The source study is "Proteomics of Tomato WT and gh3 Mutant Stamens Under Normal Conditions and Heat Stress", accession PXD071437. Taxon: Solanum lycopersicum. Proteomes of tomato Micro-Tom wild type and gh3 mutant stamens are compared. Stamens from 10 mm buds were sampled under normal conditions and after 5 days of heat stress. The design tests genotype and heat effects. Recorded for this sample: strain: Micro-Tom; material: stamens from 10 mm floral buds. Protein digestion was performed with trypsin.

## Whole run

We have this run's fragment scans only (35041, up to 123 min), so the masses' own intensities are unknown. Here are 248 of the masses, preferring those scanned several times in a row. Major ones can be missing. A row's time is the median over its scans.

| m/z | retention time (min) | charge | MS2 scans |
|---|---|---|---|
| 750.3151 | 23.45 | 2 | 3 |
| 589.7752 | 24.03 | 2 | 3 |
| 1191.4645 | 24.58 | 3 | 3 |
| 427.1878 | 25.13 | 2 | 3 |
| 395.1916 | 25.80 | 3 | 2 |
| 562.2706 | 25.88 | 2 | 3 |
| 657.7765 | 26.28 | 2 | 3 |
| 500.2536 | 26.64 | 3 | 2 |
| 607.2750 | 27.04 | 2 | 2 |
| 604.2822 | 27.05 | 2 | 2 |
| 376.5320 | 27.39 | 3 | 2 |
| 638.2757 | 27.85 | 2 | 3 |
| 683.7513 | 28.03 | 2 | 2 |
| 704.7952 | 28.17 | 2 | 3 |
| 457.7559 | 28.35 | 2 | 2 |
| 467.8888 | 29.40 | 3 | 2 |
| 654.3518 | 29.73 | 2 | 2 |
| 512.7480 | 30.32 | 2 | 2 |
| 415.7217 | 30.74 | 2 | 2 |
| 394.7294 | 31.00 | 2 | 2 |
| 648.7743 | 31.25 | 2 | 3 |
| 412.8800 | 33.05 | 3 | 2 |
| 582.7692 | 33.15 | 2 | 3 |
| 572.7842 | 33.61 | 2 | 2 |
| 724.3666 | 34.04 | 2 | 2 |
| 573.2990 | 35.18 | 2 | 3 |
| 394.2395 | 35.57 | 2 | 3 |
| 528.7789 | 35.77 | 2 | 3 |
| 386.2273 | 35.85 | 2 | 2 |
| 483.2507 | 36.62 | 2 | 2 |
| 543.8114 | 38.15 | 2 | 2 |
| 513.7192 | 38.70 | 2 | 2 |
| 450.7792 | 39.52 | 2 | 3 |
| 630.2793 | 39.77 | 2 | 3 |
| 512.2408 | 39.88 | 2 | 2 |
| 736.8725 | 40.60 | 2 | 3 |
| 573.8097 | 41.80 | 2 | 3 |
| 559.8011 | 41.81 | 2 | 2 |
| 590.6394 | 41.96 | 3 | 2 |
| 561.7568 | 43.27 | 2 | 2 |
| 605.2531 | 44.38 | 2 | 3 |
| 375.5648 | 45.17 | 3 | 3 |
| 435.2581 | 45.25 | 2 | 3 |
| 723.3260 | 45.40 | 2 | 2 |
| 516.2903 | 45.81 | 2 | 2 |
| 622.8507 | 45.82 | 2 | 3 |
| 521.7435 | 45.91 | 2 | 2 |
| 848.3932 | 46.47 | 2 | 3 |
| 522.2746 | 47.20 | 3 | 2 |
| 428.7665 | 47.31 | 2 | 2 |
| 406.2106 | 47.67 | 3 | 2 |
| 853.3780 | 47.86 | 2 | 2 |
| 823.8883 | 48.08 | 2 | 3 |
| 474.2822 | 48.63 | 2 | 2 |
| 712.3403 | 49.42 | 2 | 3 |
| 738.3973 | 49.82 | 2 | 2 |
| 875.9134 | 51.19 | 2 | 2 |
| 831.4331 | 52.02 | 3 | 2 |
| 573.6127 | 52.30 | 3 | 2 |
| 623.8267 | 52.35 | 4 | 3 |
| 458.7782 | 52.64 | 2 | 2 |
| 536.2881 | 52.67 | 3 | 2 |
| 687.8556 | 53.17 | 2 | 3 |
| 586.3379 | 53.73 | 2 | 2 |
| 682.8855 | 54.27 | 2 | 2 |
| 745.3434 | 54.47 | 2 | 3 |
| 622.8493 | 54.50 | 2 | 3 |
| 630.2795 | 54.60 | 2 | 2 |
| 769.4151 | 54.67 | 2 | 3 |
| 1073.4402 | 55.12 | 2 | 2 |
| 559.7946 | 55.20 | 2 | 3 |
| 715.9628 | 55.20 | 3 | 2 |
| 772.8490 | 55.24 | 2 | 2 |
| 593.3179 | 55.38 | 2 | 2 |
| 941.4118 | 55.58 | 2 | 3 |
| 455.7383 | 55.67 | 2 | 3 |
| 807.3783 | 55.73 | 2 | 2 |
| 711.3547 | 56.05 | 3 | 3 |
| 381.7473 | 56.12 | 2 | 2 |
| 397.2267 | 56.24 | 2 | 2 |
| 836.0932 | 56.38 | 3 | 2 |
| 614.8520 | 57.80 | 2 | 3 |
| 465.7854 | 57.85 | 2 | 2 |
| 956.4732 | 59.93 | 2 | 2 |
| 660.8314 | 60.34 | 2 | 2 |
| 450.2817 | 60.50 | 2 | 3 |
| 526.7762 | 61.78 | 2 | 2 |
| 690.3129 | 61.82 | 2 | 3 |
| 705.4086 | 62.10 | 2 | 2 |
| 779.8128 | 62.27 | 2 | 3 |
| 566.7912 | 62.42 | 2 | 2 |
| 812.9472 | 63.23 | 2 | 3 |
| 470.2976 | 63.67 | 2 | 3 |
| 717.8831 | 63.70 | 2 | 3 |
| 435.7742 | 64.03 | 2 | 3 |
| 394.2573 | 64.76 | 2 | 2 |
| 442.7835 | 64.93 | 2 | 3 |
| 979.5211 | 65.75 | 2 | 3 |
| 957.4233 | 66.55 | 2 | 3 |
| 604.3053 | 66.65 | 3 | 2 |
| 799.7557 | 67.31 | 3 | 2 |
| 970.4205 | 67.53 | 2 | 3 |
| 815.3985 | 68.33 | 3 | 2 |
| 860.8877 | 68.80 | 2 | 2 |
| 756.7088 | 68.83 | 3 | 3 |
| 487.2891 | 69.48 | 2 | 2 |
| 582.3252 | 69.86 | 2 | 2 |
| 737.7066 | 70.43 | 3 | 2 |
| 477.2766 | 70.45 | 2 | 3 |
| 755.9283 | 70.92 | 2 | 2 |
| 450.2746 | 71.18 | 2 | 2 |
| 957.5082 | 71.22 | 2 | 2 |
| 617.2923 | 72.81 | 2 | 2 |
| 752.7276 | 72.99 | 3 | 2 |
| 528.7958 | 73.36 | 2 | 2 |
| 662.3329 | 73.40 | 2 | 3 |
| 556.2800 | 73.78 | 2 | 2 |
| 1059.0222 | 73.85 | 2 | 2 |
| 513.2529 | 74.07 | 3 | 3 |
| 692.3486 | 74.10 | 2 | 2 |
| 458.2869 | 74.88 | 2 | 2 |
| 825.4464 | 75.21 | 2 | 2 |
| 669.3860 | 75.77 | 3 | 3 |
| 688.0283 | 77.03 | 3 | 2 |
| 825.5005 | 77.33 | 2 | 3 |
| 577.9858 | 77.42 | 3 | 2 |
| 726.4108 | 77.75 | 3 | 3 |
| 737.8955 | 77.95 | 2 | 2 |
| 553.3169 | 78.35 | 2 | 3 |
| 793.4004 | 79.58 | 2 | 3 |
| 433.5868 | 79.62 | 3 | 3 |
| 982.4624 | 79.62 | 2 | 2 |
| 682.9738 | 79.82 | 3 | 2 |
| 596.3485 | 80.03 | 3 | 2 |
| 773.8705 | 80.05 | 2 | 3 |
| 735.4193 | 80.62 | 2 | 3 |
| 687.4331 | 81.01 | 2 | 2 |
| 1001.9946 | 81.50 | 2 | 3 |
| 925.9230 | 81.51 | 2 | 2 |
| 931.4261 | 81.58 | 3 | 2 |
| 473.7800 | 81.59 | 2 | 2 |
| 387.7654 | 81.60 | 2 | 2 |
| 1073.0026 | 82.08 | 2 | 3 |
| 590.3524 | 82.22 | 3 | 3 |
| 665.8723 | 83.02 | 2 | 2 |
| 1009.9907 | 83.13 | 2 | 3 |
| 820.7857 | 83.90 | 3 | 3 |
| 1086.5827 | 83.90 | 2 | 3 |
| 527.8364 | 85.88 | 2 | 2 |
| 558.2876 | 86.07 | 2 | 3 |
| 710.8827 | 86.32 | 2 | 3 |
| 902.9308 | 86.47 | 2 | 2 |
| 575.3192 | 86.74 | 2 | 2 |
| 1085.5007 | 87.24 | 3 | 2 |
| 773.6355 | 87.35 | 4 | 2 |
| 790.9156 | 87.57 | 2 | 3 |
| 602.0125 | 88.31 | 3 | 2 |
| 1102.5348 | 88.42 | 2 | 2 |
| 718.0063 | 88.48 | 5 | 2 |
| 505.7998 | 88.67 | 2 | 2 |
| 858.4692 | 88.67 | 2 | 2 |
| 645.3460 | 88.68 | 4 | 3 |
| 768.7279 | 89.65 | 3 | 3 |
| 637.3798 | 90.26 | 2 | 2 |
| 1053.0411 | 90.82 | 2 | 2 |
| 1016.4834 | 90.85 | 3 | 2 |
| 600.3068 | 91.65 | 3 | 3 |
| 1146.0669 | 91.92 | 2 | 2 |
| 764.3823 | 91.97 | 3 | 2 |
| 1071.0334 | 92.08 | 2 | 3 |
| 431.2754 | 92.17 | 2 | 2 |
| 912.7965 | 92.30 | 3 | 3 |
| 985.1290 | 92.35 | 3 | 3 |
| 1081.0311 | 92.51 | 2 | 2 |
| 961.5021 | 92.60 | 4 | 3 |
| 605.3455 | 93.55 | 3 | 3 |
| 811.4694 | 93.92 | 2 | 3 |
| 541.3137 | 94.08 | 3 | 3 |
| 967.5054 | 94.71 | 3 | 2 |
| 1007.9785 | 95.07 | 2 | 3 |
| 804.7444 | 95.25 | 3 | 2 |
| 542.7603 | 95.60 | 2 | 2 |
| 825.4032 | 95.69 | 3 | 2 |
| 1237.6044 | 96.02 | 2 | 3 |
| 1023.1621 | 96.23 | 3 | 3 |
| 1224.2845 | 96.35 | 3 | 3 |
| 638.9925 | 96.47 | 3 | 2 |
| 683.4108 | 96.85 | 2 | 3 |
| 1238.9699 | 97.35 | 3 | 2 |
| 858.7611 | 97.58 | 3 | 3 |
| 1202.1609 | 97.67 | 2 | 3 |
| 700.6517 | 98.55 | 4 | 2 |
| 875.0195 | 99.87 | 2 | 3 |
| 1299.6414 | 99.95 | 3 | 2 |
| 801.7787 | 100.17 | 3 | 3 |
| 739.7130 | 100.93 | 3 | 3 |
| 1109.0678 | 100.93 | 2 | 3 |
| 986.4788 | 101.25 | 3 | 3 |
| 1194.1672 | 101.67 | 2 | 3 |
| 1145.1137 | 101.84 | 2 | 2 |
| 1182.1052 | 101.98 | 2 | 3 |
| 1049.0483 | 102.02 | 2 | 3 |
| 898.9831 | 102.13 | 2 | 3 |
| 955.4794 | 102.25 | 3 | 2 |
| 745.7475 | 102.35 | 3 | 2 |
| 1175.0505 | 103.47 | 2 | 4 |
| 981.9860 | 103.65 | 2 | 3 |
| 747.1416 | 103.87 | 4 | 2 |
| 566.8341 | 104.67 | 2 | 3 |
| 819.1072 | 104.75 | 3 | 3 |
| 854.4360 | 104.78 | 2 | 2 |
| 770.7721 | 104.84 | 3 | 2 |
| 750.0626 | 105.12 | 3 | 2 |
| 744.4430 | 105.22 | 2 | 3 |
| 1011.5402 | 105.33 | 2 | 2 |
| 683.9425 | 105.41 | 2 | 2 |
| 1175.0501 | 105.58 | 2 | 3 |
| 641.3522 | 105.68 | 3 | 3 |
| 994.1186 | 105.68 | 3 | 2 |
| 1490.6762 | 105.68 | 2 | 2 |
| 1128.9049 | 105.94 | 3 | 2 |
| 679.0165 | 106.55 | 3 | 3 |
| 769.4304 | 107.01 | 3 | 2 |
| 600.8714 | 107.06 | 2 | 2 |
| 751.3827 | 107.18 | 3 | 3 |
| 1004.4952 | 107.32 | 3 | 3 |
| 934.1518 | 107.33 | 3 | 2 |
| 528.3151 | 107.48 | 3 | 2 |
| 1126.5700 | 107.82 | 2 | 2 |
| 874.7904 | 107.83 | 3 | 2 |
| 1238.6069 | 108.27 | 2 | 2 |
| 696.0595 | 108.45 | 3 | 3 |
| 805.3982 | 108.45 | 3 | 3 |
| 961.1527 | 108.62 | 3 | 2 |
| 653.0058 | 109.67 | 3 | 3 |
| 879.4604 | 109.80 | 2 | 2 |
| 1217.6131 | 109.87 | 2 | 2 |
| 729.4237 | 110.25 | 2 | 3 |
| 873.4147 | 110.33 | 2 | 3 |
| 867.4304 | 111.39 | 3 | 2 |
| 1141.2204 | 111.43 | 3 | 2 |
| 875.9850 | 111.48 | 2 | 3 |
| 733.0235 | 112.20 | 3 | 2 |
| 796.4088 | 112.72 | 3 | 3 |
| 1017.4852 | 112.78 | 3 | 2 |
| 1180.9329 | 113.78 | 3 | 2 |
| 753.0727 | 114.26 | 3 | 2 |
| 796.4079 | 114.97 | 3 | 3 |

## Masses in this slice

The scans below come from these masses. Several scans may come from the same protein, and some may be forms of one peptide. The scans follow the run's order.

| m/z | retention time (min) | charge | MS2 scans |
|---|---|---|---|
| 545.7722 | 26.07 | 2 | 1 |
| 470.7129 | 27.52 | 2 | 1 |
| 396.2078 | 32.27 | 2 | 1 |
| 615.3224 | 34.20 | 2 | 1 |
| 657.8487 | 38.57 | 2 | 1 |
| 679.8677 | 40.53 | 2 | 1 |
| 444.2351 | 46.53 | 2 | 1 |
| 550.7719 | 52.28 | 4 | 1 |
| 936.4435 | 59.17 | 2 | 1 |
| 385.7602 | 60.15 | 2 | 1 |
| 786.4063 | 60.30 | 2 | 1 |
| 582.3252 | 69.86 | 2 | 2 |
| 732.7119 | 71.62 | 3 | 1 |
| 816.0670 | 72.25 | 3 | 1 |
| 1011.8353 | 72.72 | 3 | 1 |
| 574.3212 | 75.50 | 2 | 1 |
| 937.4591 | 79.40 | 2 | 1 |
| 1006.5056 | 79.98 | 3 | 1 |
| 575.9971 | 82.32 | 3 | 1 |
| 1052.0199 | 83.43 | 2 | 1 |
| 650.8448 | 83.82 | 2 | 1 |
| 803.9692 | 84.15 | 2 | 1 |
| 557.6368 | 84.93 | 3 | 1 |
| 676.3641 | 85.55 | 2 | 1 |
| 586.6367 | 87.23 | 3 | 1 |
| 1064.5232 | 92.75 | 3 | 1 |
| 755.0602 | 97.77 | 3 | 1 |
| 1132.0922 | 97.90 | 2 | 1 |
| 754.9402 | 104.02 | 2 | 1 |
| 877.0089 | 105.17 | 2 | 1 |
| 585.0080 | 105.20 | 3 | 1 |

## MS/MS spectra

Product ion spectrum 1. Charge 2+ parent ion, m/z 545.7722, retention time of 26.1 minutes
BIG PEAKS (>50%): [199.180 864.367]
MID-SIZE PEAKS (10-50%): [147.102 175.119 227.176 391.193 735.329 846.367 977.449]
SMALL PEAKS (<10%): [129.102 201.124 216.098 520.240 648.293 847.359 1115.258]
Ions assigned: 175.119 -> y1+ +R, 391.193 -> y3+ +TD, 520.240 -> y4+ +E, 648.293 -> y5+ +Q, 735.329 -> y6+ +S, 864.367 -> y7+ +E, 977.449 -> y8+ +I, 227.176 -> b2+ +LI, 846.367 -> y7-H2O+, 199.180 -> a2+, 216.098 -> int SQ
Putative peptide: LIESQETDR
Certainty: 99%
Source protein: Peptidyl-prolyl cis-trans isomerase (LOC101263049, A0A3Q7EA02)

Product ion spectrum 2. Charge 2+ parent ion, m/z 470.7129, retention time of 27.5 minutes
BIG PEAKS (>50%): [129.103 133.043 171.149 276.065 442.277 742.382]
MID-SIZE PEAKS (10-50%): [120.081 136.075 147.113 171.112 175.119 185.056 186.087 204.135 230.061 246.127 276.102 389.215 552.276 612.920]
Ions assigned: 147.113 -> y1+ +K, 204.135 -> y2+ +G, 389.215 -> y4+ +GQ, 552.276 -> y5+ +Y, 276.065 -> b2+ +C(cam)D, 129.103 -> y1-H2O+, 133.043 -> a1+, 136.075 -> imm Y
Putative peptide: C(cam)DLYGQGK
Certainty: 99%
Source protein: Ubiquitin thioesterase OTU (LOC101248409, A0A3Q7HFD0)

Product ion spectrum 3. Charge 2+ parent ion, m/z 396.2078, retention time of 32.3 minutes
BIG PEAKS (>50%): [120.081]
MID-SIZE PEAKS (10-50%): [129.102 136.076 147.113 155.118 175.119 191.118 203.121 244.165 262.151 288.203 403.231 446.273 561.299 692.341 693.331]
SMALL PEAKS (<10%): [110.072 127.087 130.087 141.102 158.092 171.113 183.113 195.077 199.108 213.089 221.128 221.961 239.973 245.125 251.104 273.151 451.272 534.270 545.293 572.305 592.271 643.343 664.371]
Ions assigned: 175.119 -> y1+ +R, 262.151 -> y2+ +S, 446.273 -> y4+ +AI, 561.299 -> y5+ +D, 692.341 -> y6+ +M, 158.092 -> y1-NH3+, 245.125 -> y2-NH3+, 203.121 -> a2+
Putative peptide: VMDAISR
Certainty: 99%
Source protein: Pectinesterase inhibitor domain-containing protein (LOC101248554, A0A3Q7FNB4)

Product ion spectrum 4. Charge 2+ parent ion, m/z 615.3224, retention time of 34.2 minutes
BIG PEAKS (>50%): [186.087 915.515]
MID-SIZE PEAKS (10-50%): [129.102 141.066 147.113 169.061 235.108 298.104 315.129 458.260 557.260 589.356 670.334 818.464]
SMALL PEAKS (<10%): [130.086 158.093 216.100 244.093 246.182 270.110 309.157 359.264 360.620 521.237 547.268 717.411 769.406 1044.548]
Ions assigned: 147.113 -> y1+ +K, 246.182 -> y2+ +V, 359.264 -> y3+ +I, 589.356 -> y5+ +TE, 717.411 -> y6+ +Q, 818.464 -> y7+ +T, 915.515 -> y8+ +P, 458.260 -> y8++, 1044.548 -> y9+ +E, 186.087 -> b2+ +AN, 315.129 -> b3+ +E, 129.102 -> y1-H2O+, 130.086 -> y1-NH3+, 169.061 -> b2-NH3+, 298.104 -> b3-NH3+, 158.093 -> a2+, 216.100 -> int NE-CO, 244.093 -> int NE, 557.260 -> int PTQTE
Putative peptide: ANEPTQTEIVK
Certainty: 99%
Source protein: phosphomevalonate kinase (PMK2, A0A3Q7HTG9)

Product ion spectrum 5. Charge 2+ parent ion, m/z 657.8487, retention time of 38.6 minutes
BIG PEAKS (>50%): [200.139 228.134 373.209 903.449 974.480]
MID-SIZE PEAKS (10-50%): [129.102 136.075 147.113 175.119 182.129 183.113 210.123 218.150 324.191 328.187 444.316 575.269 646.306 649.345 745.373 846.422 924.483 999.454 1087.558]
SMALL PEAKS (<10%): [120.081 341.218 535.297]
Ions assigned: 147.113 -> y1+ +K, 373.209 -> y3+ +PE, 575.269 -> y5+ +SD, 646.306 -> y6+ +A, 745.373 -> y7+ +V, 846.422 -> y8+ +T, 903.449 -> y9+ +G, 974.480 -> y10+ +A, 1087.558 -> y11+ +I, 228.134 -> b2+ +QV, 341.218 -> b3+ +I, 129.102 -> y1-H2O+, 210.123 -> b2-H2O+, 324.191 -> b3-NH3+, 924.483 -> b10-H2O+, 200.139 -> a2+
Putative peptide: QVIAGTVASDPEK
Certainty: 99%
Source protein: Ubiquitin thioesterase OTU (LOC101248409, A0A3Q7HFD0)

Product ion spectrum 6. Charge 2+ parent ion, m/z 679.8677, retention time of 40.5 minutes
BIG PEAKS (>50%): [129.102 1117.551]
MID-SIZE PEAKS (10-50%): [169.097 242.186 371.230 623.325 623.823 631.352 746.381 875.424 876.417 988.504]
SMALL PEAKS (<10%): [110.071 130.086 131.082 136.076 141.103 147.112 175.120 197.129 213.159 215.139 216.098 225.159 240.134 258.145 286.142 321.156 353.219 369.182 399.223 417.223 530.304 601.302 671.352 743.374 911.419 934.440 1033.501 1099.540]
Ions assigned: 175.120 -> y1+ +R, 417.223 -> y3+ +NQ, 530.304 -> y4+ +I, 631.352 -> y5+ +T, 746.381 -> y6+ +D, 875.424 -> y7+ +E, 988.504 -> y8+ +I, 1117.551 -> y9+ +E, 623.325 -> y10++ +K, 242.186 -> b2+ +LK, 371.230 -> b3+ +E, 1099.540 -> y9-H2O+, 225.159 -> b2-NH3+, 353.219 -> b3-H2O+, 671.352 -> prec-NH3++, 197.129 -> int TI-H2O, 215.139 -> int TI, 240.134 -> int KE-H2O, 258.145 -> int KE, 623.823 -> y10++ M+1
Putative peptide: LKEIEDTINQR
Certainty: 99%
Source protein: Lipoxygenase (LOC101263024, A0A3Q7GDK8)

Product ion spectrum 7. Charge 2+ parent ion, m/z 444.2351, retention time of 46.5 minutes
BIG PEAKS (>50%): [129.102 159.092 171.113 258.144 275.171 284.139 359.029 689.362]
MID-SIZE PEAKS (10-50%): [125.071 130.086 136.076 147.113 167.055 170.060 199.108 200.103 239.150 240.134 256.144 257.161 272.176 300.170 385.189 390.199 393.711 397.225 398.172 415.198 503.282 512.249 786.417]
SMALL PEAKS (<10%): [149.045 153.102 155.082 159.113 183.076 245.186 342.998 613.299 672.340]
Ions assigned: 147.113 -> y1+ +K, 275.171 -> y2+ +Q, 390.199 -> y3+ +D, 503.282 -> y4+ +L, 689.362 -> y5+ +W, 786.417 -> y6+ +P, 393.711 -> y6++, 199.108 -> b2+ +TP, 385.189 -> b3+ +W, 613.299 -> b5+ +LD, 129.102 -> y1-H2O+, 130.086 -> y1-NH3+, 257.161 -> y2-H2O+, 258.144 -> y2-NH3+, 672.340 -> y5-NH3+, 171.113 -> a2+, 256.144 -> int PW-CO, 272.176 -> int WL-CO, 284.139 -> int PW, 300.170 -> int WL, 397.225 -> int PWL, 415.198 -> int WLD, 512.249 -> int PWLD, 159.092 -> imm W
Putative peptide: TPWLDQK
Certainty: 99%
Source protein: Peptidyl-prolyl cis-trans isomerase (LOC101263049, A0A3Q7EA02)

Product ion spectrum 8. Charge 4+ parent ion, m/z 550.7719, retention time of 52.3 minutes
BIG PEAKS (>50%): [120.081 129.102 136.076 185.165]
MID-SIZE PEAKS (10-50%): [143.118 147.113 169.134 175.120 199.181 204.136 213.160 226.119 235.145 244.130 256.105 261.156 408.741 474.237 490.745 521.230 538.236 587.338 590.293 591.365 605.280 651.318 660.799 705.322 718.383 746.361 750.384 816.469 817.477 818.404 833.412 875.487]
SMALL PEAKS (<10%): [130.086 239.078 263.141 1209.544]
Ions assigned: 147.113 -> y1+ +K, 204.136 -> y2+ +G, 261.156 -> y3+ +G, 590.293 -> y7+, 718.383 -> y8+ +K, 833.412 -> y9+ +D, 490.745 -> y10++ +F, 1209.544 -> y13+ +GGD, 605.280 -> y13++, 213.160 -> b2+ +VI, 750.384 -> b6+, 129.102 -> y1-H2O+, 130.086 -> y1-NH3+, 244.130 -> y3-NH3+, 660.799 -> y14-NH3++, 185.165 -> a2+, 538.236 -> int KDFM(ox), 120.081 -> imm F
Putative peptide: VIKDFM(ox)IQGGDFDKGNGTGGK
Certainty: 99%
Source protein: Peptidyl-prolyl cis-trans isomerase (LOC101263049, A0A3Q7EA02)

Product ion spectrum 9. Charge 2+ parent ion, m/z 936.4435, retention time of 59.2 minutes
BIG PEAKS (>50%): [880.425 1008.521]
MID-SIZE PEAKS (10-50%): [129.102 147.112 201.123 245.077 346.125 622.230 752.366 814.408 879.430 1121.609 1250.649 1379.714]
Ions assigned: 752.366 -> y7+, 880.425 -> y8+ +Q, 1008.521 -> y9+ +K, 1121.609 -> y10+ +I, 1250.649 -> y11+ +E, 814.408 -> y14++ +TFE, 245.077 -> b2+ +DE, 346.125 -> b3+ +T, 622.230 -> b5+ +FE
Putative peptide: DETFEEIKQNTFSAGR
Certainty: 99%
Source protein: Lipoxygenase (LOC101263024, A0A3Q7GDK8)

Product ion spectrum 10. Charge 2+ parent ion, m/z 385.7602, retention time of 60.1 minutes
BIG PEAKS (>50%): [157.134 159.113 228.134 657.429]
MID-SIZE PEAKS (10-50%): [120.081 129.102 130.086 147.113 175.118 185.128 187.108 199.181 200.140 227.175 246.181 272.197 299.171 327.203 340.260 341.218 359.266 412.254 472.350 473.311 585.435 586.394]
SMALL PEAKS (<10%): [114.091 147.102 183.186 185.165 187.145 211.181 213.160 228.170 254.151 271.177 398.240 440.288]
Ions assigned: 147.113 -> y1+ +K, 246.181 -> y2+ +V, 359.266 -> y3+ +L, 473.311 -> y4+ +N, 586.394 -> y5+ +L, 657.429 -> y6+ +A, 185.128 -> b2+ +LA, 412.254 -> b4+ +LN, 129.102 -> y1-H2O+, 130.086 -> y1-NH3+, 228.170 -> y2-H2O+, 157.134 -> a2+, 185.165 -> int LV-CO, 200.140 -> int LN-CO, 213.160 -> int LV, 228.134 -> int LN, 299.171 -> int ALN, 327.203 -> int NLV, 341.218 -> int LNL, 440.288 -> int LNLV
Putative peptide: LALNLVK
Certainty: 99%
Source protein: Ubiquitin thioesterase OTU (LOC101248409, A0A3Q7HFD0)

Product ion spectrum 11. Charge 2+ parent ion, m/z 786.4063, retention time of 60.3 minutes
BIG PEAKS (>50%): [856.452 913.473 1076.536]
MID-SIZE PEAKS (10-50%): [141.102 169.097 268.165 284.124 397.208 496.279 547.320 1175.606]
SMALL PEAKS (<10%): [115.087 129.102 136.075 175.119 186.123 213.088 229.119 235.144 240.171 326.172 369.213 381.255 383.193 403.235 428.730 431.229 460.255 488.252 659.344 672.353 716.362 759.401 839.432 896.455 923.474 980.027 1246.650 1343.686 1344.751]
Ions assigned: 175.119 -> y1+ +R, 547.320 -> y5+, 759.401 -> y7+ +PD, 856.452 -> y8+ +P, 428.730 -> y8++, 913.473 -> y9+ +G, 1076.536 -> y10+ +Y, 1175.606 -> y11+ +V, 1246.650 -> y12+ +A, 1343.686 -> y13+ +P, 672.353 -> y13++, 229.119 -> b2+ +LD, 326.172 -> b3+ +P, 397.208 -> b4+ +A, 496.279 -> b5+ +V, 659.344 -> b6+ +Y, 716.362 -> b7+ +G, 839.432 -> y8-NH3+, 896.455 -> y9-NH3+, 369.213 -> a4+, 141.102 -> int PA-CO, 169.097 -> int PA, 213.088 -> int DP, 268.165 -> int PAV, 284.124 -> int DPA, 383.193 -> int DPAV, 431.229 -> int PAVY, 488.252 -> int PAVYG, 136.075 -> imm Y
Putative peptide: LDPAVYGPPDSAITR
Certainty: 99%
Source protein: Lipoxygenase (LOC101263024, A0A3Q7GDK8)

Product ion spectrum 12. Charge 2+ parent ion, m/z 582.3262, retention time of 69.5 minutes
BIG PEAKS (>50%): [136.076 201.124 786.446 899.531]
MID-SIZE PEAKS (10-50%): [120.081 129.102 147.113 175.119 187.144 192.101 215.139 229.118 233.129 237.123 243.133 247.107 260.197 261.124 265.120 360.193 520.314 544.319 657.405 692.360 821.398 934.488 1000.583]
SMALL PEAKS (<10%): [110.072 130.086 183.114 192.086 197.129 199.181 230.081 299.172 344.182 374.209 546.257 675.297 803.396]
Ions assigned: 175.119 -> y1+ +R, 544.319 -> y5+, 657.405 -> y6+ +I, 786.446 -> y7+ +E, 899.531 -> y8+ +L, 1000.583 -> y9+ +T, 265.120 -> b2+ +YT, 247.107 -> b2-H2O+, 360.193 -> b3-H2O+, 237.123 -> a2+, 187.144 -> int TL-CO, 197.129 -> int TL-H2O, 215.139 -> int TL, 243.133 -> int LE, 299.172 -> int INA, 344.182 -> int TLE, 136.076 -> imm Y
Putative peptide: YTLEINALAR
Certainty: 99%
Source protein: Lipoxygenase (LOC101263024, A0A3Q7GDK8)
Another precursor seems to contribute: DLLEGDPYLK (2+, m/z 581.80): 147.113 -> y1+, 229.118 -> b2+, 260.197 -> y2+, 520.314 -> y4+, 692.360 -> y6+, 821.398 -> y7+, 934.488 -> y8+

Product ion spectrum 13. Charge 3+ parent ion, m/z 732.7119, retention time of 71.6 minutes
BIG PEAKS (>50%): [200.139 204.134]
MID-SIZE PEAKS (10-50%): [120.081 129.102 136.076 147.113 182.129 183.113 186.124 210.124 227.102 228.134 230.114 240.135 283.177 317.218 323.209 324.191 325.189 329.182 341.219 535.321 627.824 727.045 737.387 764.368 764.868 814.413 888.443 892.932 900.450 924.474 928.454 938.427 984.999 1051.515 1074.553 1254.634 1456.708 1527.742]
Compared with scan 5, the neutral mass is about 881.43 Da heavier. The peaks in common include scan 5's b2+, b3+ and y1+. Moved by the same mass: scan 5's y3+ to 1254.634 (y11+ here), y5+ to 1456.708 (y13+ here), y6+ to 1527.742 (y14+ here).
Ions assigned: 147.113 -> y1+ +K, 204.134 -> y2+ +G, 317.218 -> y3+ +L, 535.321 -> y5+ +AF, 737.387 -> y7+ +SD, 900.450 -> y8+ +Y, 1254.634 -> y11+ +PEK, 627.824 -> y11++, 1456.708 -> y13+ +SD, 1527.742 -> y14+ +A, 764.368 -> y14++, 892.932 -> y17++ +GTV, 928.454 -> y18++ +A, 984.999 -> y19++ +I, 228.134 -> b2+ +QV, 341.219 -> b3+ +I, 129.102 -> y1-H2O+, 186.124 -> y2-H2O+, 210.124 -> b2-H2O+, 323.209 -> b3-H2O+, 324.191 -> b3-NH3+, 924.474 -> b10-H2O+, 200.139 -> a2+, 727.045 -> prec-NH3+++, 227.102 -> int PE, 230.114 -> int AGT, 329.182 -> int AGTV, 120.081 -> imm F, 136.076 -> imm Y, 764.868 -> y14++ M+1
Putative peptide: QVIAGTVASDPEKYSDAFLGK
Certainty: 99%
Source protein: Ubiquitin thioesterase OTU (LOC101248409, A0A3Q7HFD0)

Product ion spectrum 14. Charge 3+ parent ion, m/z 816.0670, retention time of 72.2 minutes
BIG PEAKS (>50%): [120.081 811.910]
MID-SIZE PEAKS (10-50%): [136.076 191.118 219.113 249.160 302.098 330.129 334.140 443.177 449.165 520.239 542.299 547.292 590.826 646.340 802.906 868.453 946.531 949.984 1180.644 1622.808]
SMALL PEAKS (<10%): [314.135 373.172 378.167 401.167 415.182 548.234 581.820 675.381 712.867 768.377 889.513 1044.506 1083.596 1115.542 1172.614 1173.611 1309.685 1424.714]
Ions assigned: 675.381 -> y6+, 889.513 -> y8+ +TI, 946.531 -> y9+ +G, 1083.596 -> y10+ +H, 542.299 -> y10++, 1180.644 -> y11+ +P, 590.826 -> y11++, 1309.685 -> y12+ +E, 1424.714 -> y13+ +D, 712.867 -> y13++, 1622.808 -> y15+ +PT, 811.910 -> y15++, 868.453 -> y16++ +L, 949.984 -> y17++ +Y, 219.113 -> b2+ +FA, 334.140 -> b3+ +D, 449.165 -> b4+ +D, 548.234 -> b5+ +V, 581.820 -> y11-H2O++, 646.340 -> y12-H2O++, 802.906 -> y15-H2O++, 191.118 -> a2+, 520.239 -> a5+, 302.098 -> int ADD, 314.135 -> int PTD, 330.129 -> int DDV, 378.167 -> int DVY, 401.167 -> int ADDV, 443.177 -> int PTDE, 120.081 -> imm F, 136.076 -> imm Y
Putative peptide: FADDVYLPTDEPHGTIQATLSR
Certainty: 99%
Source protein: factor independent urate hydroxylase (A0A3Q7IPN0)

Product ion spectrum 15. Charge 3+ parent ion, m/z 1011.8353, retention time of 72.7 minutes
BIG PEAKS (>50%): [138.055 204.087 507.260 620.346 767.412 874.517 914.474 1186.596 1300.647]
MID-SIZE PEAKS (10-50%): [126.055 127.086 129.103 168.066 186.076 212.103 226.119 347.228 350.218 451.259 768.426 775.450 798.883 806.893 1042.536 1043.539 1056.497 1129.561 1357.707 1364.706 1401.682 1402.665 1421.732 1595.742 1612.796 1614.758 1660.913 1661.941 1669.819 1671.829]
Ions assigned: 347.228 -> y3+ +TVK, 507.260 -> y4+ +C(cam), 620.346 -> y5+ +I, 767.412 -> y6+ +F, 914.474 -> y7+ +F, 1042.536 -> y8+ +Q, 1129.561 -> y9+ +S, 1186.596 -> y10+ +G, 1300.647 -> y11+ +N, 1401.682 -> y12+ +T, 1612.796 -> y14+ +PN, 806.893 -> y14++, 1669.819 -> y15+ +G, 350.218 -> b3+ +LVH, 451.259 -> b4+ +T, 775.450 -> b8+, 874.517 -> b9+ +V, 1364.706 -> b14+, 1421.732 -> b15+ +G, 129.103 -> y1-H2O+, 1595.742 -> y14-NH3+, 1402.665 -> y27-NH3++, 212.103 -> int PN, 226.119 -> int AGP, 1043.539 -> y8+ M+1
Putative peptide: LVHTGPGIVSM(ox)ANAGPNTNGSQFFIC(cam)TVK
Certainty: 99%
Source protein: Peptidyl-prolyl cis-trans isomerase (LOC101263049, A0A3Q7EA02)

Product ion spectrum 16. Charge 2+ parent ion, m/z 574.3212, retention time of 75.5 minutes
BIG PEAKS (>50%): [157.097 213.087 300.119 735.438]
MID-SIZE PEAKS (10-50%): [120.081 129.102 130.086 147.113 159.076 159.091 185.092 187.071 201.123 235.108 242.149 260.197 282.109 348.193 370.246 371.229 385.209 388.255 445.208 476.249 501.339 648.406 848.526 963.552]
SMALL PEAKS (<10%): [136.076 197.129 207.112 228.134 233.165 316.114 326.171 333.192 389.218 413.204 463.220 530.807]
Ions assigned: 147.113 -> y1+ +K, 260.197 -> y2+ +L, 388.255 -> y3+ +Q, 501.339 -> y4+ +I, 648.406 -> y5+ +F, 735.438 -> y6+ +S, 848.526 -> y7+ +I, 963.552 -> y8+ +D, 530.807 -> y9++ +P, 185.092 -> b2+ +SP, 300.119 -> b3+ +D, 413.204 -> b4+ +I, 129.102 -> y1-H2O+, 130.086 -> y1-NH3+, 370.246 -> y3-H2O+, 371.229 -> y3-NH3+, 282.109 -> b3-H2O+, 157.097 -> a2+, 385.209 -> a4+, 201.123 -> int IS, 207.112 -> int SF-CO, 213.087 -> int PD, 235.108 -> int SF, 242.149 -> int IQ, 326.171 -> int PDI, 348.193 -> int ISF, 389.218 -> int FIQ, 463.220 -> int DISF, 476.249 -> int SFIQ, 120.081 -> imm F
Putative peptide: SPDISFIQLK
Certainty: 99%
Source protein: factor independent urate hydroxylase (A0A3Q7IPN0)

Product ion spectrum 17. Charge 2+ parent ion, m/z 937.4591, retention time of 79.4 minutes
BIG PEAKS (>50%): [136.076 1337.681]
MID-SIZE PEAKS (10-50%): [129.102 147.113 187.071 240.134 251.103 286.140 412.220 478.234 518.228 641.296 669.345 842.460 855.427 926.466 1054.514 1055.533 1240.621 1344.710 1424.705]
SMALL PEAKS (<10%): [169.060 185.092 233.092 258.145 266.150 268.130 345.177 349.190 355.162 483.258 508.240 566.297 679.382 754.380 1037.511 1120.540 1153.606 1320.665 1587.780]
Ions assigned: 147.113 -> y1+ +K, 349.190 -> y3+ +MA, 478.234 -> y4+ +E, 641.296 -> y5+ +Y, 754.380 -> y6+ +L, 855.427 -> y7+ +T, 926.466 -> y8+ +A, 1054.514 -> y9+ +Q, 1153.606 -> y10+ +V, 1240.621 -> y11+ +S, 1337.681 -> y12+ +P, 669.345 -> y12++, 1424.705 -> y13+ +S, 1587.780 -> y14+ +Y, 187.071 -> b2+ +EG, 286.140 -> b3+ +V, 129.102 -> y1-H2O+, 1320.665 -> y12-NH3+, 169.060 -> b2-H2O+, 268.130 -> b3-H2O+, 518.228 -> b5-H2O+, 258.145 -> a3+, 185.092 -> int SP, 233.092 -> int YS-H2O, 251.103 -> int YS, 412.220 -> int PSVQ, 483.258 -> int PSVQA, 136.076 -> imm Y
Putative peptide: EGVYSPSVQATLYEMAK at M+1
Certainty: 99%
Source protein: factor independent urate hydroxylase (A0A3Q7IPN0)

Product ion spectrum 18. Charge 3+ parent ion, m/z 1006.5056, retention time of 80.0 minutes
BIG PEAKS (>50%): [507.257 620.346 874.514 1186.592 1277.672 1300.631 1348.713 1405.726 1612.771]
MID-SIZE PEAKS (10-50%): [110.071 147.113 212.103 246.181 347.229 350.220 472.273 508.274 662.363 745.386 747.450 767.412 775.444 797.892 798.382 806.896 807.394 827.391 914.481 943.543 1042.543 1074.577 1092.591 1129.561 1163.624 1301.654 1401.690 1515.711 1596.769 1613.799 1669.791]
Compared with scan 15, the neutral mass is about 15.99 Da lighter. The peaks in common include scan 15's y8+, y9+, y10+, y11+, y12+, y14+, y14++ and y15+. Shifted by that mass: scan 15's b14+ to 1348.713, b15+ to 1405.726.
Ions assigned: 147.113 -> y1+ +K, 246.181 -> y2+ +V, 347.229 -> y3+ +T, 507.257 -> y4+ +C(cam), 620.346 -> y5+ +I, 767.412 -> y6+ +F, 914.481 -> y7+ +F, 1042.543 -> y8+ +Q, 1129.561 -> y9+ +S, 1186.592 -> y10+ +G, 1300.631 -> y11+ +N, 1401.690 -> y12+ +T, 1515.711 -> y13+ +N, 1612.771 -> y14+ +P, 806.896 -> y14++, 1669.791 -> y15+ +G, 350.220 -> b3+ +LVH, 662.363 -> b7+, 775.444 -> b8+ +I, 874.514 -> b9+ +V, 1092.591 -> b11+ +SM, 1163.624 -> b12+ +A, 1277.672 -> b13+ +N, 1348.713 -> b14+ +A, 1405.726 -> b15+ +G, 797.892 -> y14-H2O++, 798.382 -> y14-NH3++, 943.543 -> b10-H2O+, 472.273 -> b10-H2O++, 1074.577 -> b11-H2O+, 747.450 -> a8+, 212.103 -> int PN, 110.071 -> imm H, 807.394 -> y14++ M+1
Putative peptide: LVHTGPGIVSMANAGPNTNGSQFFIC(cam)TVK
Certainty: 99%
Source protein: Peptidyl-prolyl cis-trans isomerase (LOC101263049, A0A3Q7EA02)

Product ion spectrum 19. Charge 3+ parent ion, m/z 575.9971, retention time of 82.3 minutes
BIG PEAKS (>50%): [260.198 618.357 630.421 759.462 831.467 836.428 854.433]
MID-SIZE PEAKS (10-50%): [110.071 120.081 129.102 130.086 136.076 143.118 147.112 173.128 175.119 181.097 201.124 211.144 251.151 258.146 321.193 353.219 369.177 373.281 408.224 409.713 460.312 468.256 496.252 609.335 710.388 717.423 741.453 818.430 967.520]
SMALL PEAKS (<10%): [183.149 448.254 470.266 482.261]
Ions assigned: 147.112 -> y1+ +K, 260.198 -> y2+ +L, 373.281 -> y3+ +I, 460.312 -> y4+ +S, 630.421 -> y6+ +GL, 759.462 -> y7+ +E, 496.252 -> b5+, 609.335 -> b6+ +L, 710.388 -> b7+ +T, 854.433 -> b9+ +SG, 967.520 -> b10+ +I, 129.102 -> y1-H2O+, 130.086 -> y1-NH3+, 741.453 -> y7-H2O+, 836.428 -> b9-H2O+, 468.256 -> a5+, 173.128 -> int LS-CO, 201.124 -> int LS, 251.151 -> int LH, 258.146 -> int SGI, 110.071 -> imm H
Putative peptide: SGTLHLTSGIEGLSILK
Certainty: 99%
Source protein: factor independent urate hydroxylase (A0A3Q7IPN0)

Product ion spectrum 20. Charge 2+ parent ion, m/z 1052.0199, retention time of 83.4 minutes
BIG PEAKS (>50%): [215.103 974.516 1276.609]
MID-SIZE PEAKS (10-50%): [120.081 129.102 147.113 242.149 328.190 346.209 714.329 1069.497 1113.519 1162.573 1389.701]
Ions assigned: 147.113 -> y1+ +K, 346.209 -> y3+ +QA, 974.516 -> y9+, 1162.573 -> y11+ +GM, 1276.609 -> y12+ +N, 1389.701 -> y13+ +L, 215.103 -> b2+ +DV, 328.190 -> b3+ +I, 714.329 -> b6+ +EQE, 129.102 -> y1-H2O+, 242.149 -> int IQ
Putative peptide: DVIEQELNGMSVEEAIQAK
Certainty: 90%
Source protein: Lipoxygenase (LOC101263024, A0A3Q7GDK8)

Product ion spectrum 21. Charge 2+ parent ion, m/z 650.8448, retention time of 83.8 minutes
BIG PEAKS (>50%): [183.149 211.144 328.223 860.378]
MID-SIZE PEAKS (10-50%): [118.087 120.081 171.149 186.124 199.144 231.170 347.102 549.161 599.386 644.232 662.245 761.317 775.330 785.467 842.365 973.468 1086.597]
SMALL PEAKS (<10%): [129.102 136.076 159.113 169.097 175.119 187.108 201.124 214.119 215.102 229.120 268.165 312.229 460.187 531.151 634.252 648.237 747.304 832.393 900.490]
Ions assigned: 118.087 -> y1+ +V, 231.170 -> y2+ +I, 328.223 -> y3+ +P, 199.144 -> b2+ +VV, 312.229 -> b3+ +I, 860.378 -> b8+, 973.468 -> b9+ +L, 842.365 -> b8-H2O+, 171.149 -> a2+, 832.393 -> a8+, 347.102 -> int C(cam)GE, 460.187 -> int C(cam)GEL
Putative peptide: VVISDC(cam)GELPIV
Certainty: 99%
Source protein: Peptidyl-prolyl cis-trans isomerase (LOC101263049, A0A3Q7EA02)

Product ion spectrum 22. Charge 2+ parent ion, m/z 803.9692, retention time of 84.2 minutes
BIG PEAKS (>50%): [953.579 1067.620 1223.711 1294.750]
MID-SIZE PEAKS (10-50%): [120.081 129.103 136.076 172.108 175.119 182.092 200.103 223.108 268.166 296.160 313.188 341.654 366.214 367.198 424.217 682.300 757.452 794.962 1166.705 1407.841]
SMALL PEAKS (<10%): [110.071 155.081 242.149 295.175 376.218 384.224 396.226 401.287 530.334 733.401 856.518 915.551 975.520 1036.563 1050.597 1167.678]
Ions assigned: 175.119 -> y1+ +R, 401.287 -> y3+ +LL, 530.334 -> y4+ +E, 757.452 -> y6+ +NI, 856.518 -> y7+ +V, 953.579 -> y8+ +P, 1067.620 -> y9+ +N, 1223.711 -> y11+ +GV, 1294.750 -> y12+ +A, 1407.841 -> y13+ +L, 200.103 -> b2+ +QA, 313.188 -> b3+ +L, 384.224 -> b4+ +A, 1050.597 -> y9-NH3+, 182.092 -> b2-H2O+, 295.175 -> b3-H2O+, 296.160 -> b3-NH3+, 366.214 -> b4-H2O+, 367.198 -> b4-NH3+, 424.217 -> b5-NH3+, 733.401 -> b8-H2O+, 172.108 -> a2+, 794.962 -> prec-H2O++, 242.149 -> int LAG
Putative peptide: QALAGVNPVNIELLR
Certainty: 99%
Source protein: Lipoxygenase (LOC101263024, A0A3Q7GDK8)

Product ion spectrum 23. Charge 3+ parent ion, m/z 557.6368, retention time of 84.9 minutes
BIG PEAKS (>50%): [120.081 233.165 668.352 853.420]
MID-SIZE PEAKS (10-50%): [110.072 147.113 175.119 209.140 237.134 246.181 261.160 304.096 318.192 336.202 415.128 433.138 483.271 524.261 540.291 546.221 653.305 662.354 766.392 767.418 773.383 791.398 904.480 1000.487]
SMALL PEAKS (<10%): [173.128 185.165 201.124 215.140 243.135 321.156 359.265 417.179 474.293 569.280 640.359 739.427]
Ions assigned: 147.113 -> y1+ +K, 246.181 -> y2+ +V, 359.265 -> y3+ +I, 474.293 -> y4+ +D, 662.354 -> y6+ +GM, 791.398 -> y7+ +E, 904.480 -> y8+ +L, 237.134 -> b2+ +HV, 336.202 -> b3+ +V, 483.271 -> b4+ +F, 540.291 -> b5+ +G, 668.352 -> b6+ +Q, 767.418 -> b7+ +V, 773.383 -> y7-H2O+, 318.192 -> b3-H2O+, 209.140 -> a2+, 640.359 -> a6+, 739.427 -> a7+, 215.140 -> int LE-CO, 243.135 -> int LE, 304.096 -> int GMD, 417.179 -> int GMDI, 433.138 -> int EGMD, 110.072 -> imm H, 120.081 -> imm F
Putative peptide: HVVFGQVLEGMDIVK
Certainty: 99%
Source protein: Peptidyl-prolyl cis-trans isomerase (LOC101263049, A0A3Q7EA02)
Another precursor seems to contribute: LFSIEWYR (2+, m/z 557.29): 175.119 -> y1+, 261.160 -> b2+, 524.261 -> y3+, 653.305 -> y4+, 766.392 -> y5+, 853.420 -> y6+, 1000.487 -> y7+

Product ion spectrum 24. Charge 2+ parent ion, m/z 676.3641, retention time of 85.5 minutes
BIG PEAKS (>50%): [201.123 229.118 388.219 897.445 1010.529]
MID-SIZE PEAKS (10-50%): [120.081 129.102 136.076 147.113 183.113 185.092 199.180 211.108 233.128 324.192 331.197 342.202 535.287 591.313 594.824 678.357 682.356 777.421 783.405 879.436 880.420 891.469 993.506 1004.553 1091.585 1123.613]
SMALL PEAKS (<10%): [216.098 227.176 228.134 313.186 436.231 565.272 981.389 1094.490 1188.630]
Ions assigned: 147.113 -> y1+ +K, 331.197 -> y3+ +PS, 388.219 -> y4+ +G, 535.287 -> y5+ +F, 682.356 -> y6+ +F, 783.405 -> y7+ +T, 897.445 -> y8+ +N, 1010.529 -> y9+ +L, 1123.613 -> y10+ +L, 229.118 -> b2+ +EV, 342.202 -> b3+ +L, 129.102 -> y1-H2O+, 313.186 -> y3-H2O+, 879.436 -> y8-H2O+, 880.420 -> y8-NH3+, 993.506 -> y9-NH3+, 211.108 -> b2-H2O+, 324.192 -> b3-H2O+, 201.123 -> a2+, 185.092 -> int PS, 199.180 -> int LL-CO, 216.098 -> int NT, 227.176 -> int LL, 228.134 -> int LN, 120.081 -> imm F
Putative peptide: EVLLNTFFGPSK
Certainty: 99%
Source protein: factor independent urate hydroxylase (A0A3Q7IPN0)

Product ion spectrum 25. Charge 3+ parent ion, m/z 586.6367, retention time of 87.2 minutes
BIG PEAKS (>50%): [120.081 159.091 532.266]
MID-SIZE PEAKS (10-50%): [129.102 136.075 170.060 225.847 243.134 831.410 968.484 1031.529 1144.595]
Ions assigned: 532.266 -> y4+, 831.410 -> y7+ +LAD, 1031.529 -> y9+ +SI, 1144.595 -> y10+ +L, 243.134 -> int IE, 136.075 -> imm Y, 159.091 -> imm W
Putative peptide: WGGAIELSILADHYGR
Certainty: 90%
Source protein: Ubiquitin thioesterase OTU (LOC101248409, A0A3Q7HFD0)

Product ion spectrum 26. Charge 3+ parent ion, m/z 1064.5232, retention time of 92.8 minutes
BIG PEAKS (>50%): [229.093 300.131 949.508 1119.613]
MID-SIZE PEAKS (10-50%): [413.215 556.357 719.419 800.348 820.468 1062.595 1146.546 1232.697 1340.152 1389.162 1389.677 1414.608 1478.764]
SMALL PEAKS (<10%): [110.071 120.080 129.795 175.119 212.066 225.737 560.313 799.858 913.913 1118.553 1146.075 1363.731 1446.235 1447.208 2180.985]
Ions assigned: nothing assigned
Putative peptide: unassigned

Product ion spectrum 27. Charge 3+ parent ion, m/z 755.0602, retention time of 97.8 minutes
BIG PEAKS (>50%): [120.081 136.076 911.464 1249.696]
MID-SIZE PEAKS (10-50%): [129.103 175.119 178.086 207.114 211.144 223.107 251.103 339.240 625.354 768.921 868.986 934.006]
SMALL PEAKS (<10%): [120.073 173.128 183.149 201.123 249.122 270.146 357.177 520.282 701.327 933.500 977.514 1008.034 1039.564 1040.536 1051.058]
Ions assigned: 175.119 -> y1+ +R, 701.327 -> y5+, 911.464 -> y7+ +PL, 1039.564 -> y8+ +K, 520.282 -> y8++, 1249.696 -> y10+ +PL, 625.354 -> y10++, 768.921 -> y13++ +SSL, 868.986 -> y15++ +SL, 933.500 -> y16++ +E, 251.103 -> b2+ +YS, 223.107 -> a2+, 173.128 -> int SL-CO, 183.149 -> int LP-CO, 201.123 -> int SL, 211.144 -> int LP, 249.122 -> int FT, 339.240 -> int PLK, 120.081 -> imm F, 136.076 -> imm Y, 934.006 -> y16++ M+1
Putative peptide: YSFESLSSLPLKPLYFTDR
Certainty: 99%
Source protein: factor independent urate hydroxylase (A0A3Q7IPN0)

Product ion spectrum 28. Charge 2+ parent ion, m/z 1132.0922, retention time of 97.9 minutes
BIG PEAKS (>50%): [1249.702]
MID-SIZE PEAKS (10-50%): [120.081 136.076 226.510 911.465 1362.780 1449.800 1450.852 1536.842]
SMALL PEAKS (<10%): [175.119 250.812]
Same neutral mass as scan 27, in a different charge state and at about the same time. Shared peaks include scan 27's y1+, y7+ and y10+.
Ions assigned: 175.119 -> y1+ +R, 911.465 -> y7+, 1249.702 -> y10+ +PLK, 1362.780 -> y11+ +L, 1449.800 -> y12+ +S, 1536.842 -> y13+ +S, 120.081 -> imm F, 136.076 -> imm Y
Putative peptide: YSFESLSSLPLKPLYFTDR
Certainty: 90%
Source protein: factor independent urate hydroxylase (A0A3Q7IPN0)

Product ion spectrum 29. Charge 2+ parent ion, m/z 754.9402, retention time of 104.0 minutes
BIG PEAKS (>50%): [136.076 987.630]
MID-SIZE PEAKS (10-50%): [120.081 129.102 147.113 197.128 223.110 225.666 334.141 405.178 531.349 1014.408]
Ions assigned: 147.113 -> y1+ +K, 531.349 -> y5+, 987.630 -> y9+, 129.102 -> y1-H2O+, 334.141 -> b3-H2O+, 405.178 -> b4-H2O+, 223.110 -> a2+, 197.128 -> int VP, 120.081 -> imm F, 136.076 -> imm Y
Putative peptide: YSTAVPVIFLSALK
Certainty: 60%
Other candidates: other [40%]
Source protein: EXS domain-containing protein (A0A3Q7G9S1), if the peptide is right

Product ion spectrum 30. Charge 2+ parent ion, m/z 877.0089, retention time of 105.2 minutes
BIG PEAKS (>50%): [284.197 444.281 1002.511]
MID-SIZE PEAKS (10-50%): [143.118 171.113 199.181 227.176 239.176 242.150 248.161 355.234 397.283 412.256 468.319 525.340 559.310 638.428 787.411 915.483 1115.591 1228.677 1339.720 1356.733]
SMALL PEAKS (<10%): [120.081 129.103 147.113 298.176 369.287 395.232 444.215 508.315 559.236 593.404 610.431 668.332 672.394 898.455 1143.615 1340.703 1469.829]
Ions assigned: 147.113 -> y1+ +K, 248.161 -> y2+ +T, 444.281 -> y4+ +PV, 559.310 -> y5+ +D, 672.394 -> y6+ +I, 787.411 -> y7+ +D, 915.483 -> y8+ +Q, 1002.511 -> y9+ +S, 1115.591 -> y10+ +I, 1228.677 -> y11+ +L, 1356.733 -> y12+ +Q, 1469.829 -> y13+ +I, 171.113 -> b2+ +GI, 284.197 -> b3+ +L, 397.283 -> b4+ +I, 525.340 -> b5+ +Q, 638.428 -> b6+ +L, 129.103 -> y1-H2O+, 898.455 -> y8-NH3+, 1339.720 -> y12-NH3+, 508.315 -> b5-NH3+, 143.118 -> a2+, 369.287 -> a4+, 610.431 -> a6+, 199.181 -> int IL-CO, 227.176 -> int IL, 242.150 -> int IQ, 298.176 -> int PVT, 355.234 -> int LIQ, 468.319 -> int ILIQ
Putative peptide: GILIQLISQDIDPVTK
Certainty: 99%
Source protein: Lipoxygenase (LOC101263024, A0A3Q7GDK8)

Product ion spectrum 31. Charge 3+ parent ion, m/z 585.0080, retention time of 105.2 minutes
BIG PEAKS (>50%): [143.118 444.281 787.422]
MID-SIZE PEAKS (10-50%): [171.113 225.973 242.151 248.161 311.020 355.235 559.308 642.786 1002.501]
Same neutral mass as scan 30, at another charge and at about the same time. Shared peaks include that scan's b2+, y2+, y4+, y5+, y7+ and y9+.
Ions assigned: 248.161 -> y2+ +TK, 444.281 -> y4+ +PV, 559.308 -> y5+ +D, 787.422 -> y7+ +DI, 1002.501 -> y9+ +SQ, 171.113 -> b2+ +GI, 143.118 -> a2+, 242.151 -> int IQ, 355.235 -> int LIQ
Putative peptide: GILIQLISQDIDPVTK
Certainty: 90%
Source protein: Lipoxygenase (LOC101263024, A0A3Q7GDK8)

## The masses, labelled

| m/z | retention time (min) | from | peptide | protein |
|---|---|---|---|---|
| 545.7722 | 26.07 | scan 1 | LIESQETDR | Peptidyl-prolyl cis-trans isomerase (A0A3Q7EA02) |
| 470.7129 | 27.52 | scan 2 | C(cam)DLYGQGK | Ubiquitin thioesterase OTU (A0A3Q7HFD0) |
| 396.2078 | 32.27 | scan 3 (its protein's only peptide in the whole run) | VMDAISR | Pectinesterase inhibitor domain-containing protein (A0A3Q7FNB4) (rests on one peptide) |
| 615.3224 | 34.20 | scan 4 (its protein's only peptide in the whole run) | ANEPTQTEIVK | PMK2 (rests on one peptide) |
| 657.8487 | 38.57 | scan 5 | QVIAGTVASDPEK | Ubiquitin thioesterase OTU (A0A3Q7HFD0) |
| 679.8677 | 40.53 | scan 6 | LKEIEDTINQR | Lipoxygenase (A0A3Q7GDK8) |
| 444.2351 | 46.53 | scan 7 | TPWLDQK | Peptidyl-prolyl cis-trans isomerase (A0A3Q7EA02) |
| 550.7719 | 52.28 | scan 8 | VIKDFM(ox)IQGGDFDKGNGTGGK | Peptidyl-prolyl cis-trans isomerase (A0A3Q7EA02) |
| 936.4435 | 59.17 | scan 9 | DETFEEIKQNTFSAGR | Lipoxygenase (A0A3Q7GDK8) |
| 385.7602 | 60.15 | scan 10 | LALNLVK | Ubiquitin thioesterase OTU (A0A3Q7HFD0) |
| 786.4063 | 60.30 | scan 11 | LDPAVYGPPDSAITR | Lipoxygenase (A0A3Q7GDK8) |
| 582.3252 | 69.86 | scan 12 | YTLEINALAR | Lipoxygenase (A0A3Q7GDK8) |
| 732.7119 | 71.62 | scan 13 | QVIAGTVASDPEKYSDAFLGK | Ubiquitin thioesterase OTU (A0A3Q7HFD0) |
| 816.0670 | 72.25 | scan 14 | FADDVYLPTDEPHGTIQATLSR | factor independent urate hydroxylase (A0A3Q7IPN0) |
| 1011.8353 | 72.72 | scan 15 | LVHTGPGIVSM(ox)ANAGPNTNGSQFFIC(cam)TVK | Peptidyl-prolyl cis-trans isomerase (A0A3Q7EA02) |
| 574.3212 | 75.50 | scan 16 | SPDISFIQLK | factor independent urate hydroxylase (A0A3Q7IPN0) |
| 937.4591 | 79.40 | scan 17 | EGVYSPSVQATLYEMAK at M+1 | factor independent urate hydroxylase (A0A3Q7IPN0) |
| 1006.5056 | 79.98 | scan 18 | LVHTGPGIVSMANAGPNTNGSQFFIC(cam)TVK | Peptidyl-prolyl cis-trans isomerase (A0A3Q7EA02) |
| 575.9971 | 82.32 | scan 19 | SGTLHLTSGIEGLSILK | factor independent urate hydroxylase (A0A3Q7IPN0) |
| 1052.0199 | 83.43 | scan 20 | DVIEQELNGMSVEEAIQAK | Lipoxygenase (A0A3Q7GDK8) |
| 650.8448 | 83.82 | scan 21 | VVISDC(cam)GELPIV | Peptidyl-prolyl cis-trans isomerase (A0A3Q7EA02) |
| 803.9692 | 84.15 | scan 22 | QALAGVNPVNIELLR | Lipoxygenase (A0A3Q7GDK8) |
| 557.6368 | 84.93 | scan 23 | HVVFGQVLEGMDIVK | Peptidyl-prolyl cis-trans isomerase (A0A3Q7EA02) |
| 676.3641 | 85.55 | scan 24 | EVLLNTFFGPSK | factor independent urate hydroxylase (A0A3Q7IPN0) |
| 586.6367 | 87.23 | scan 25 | WGGAIELSILADHYGR | Ubiquitin thioesterase OTU (A0A3Q7HFD0) |
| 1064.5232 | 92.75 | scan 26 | unknown | - |
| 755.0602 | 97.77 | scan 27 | YSFESLSSLPLKPLYFTDR | factor independent urate hydroxylase (A0A3Q7IPN0) |
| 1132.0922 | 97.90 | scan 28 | YSFESLSSLPLKPLYFTDR | factor independent urate hydroxylase (A0A3Q7IPN0) |
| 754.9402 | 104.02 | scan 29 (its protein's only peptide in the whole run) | YSTAVPVIFLSALK (uncertain) | EXS domain-containing protein (A0A3Q7G9S1), if the peptide is right (rests on one peptide) |
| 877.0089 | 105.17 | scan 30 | GILIQLISQDIDPVTK | Lipoxygenase (A0A3Q7GDK8) |
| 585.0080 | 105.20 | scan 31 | GILIQLISQDIDPVTK | Lipoxygenase (A0A3Q7GDK8) |

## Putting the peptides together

- Scans 1, 7, 8, 15, 18, 21 and 23: 6 peptides of Peptidyl-prolyl cis-trans isomerase (LOC101263049, A0A3Q7EA02). These scans cover residues 136-156, 170-229 and 237-248 of its 248 residues.
- Scans 2, 5, 10, 13 and 25: 5 peptides of Ubiquitin thioesterase OTU (LOC101248409, A0A3Q7HFD0). These scans cover residues 37-57, 72-87, 99-106 and 155-161 of its 208 residues.
- Scans 6, 9, 11, 12, 20, 22, 30 and 31: 7 peptides of Lipoxygenase (LOC101263024, A0A3Q7GDK8). These scans cover residues 111-126, 314-329, 419-433, 441-474, 604-613 and 862-872 of its 911 residues.
- Scans 14, 16, 17, 19, 24, 27 and 28: 6 peptides of factor independent urate hydroxylase (A0A3Q7IPN0). These scans cover residues 141-157, 192-210, 216-244, 250-259 and 281-302 of its 627 residues.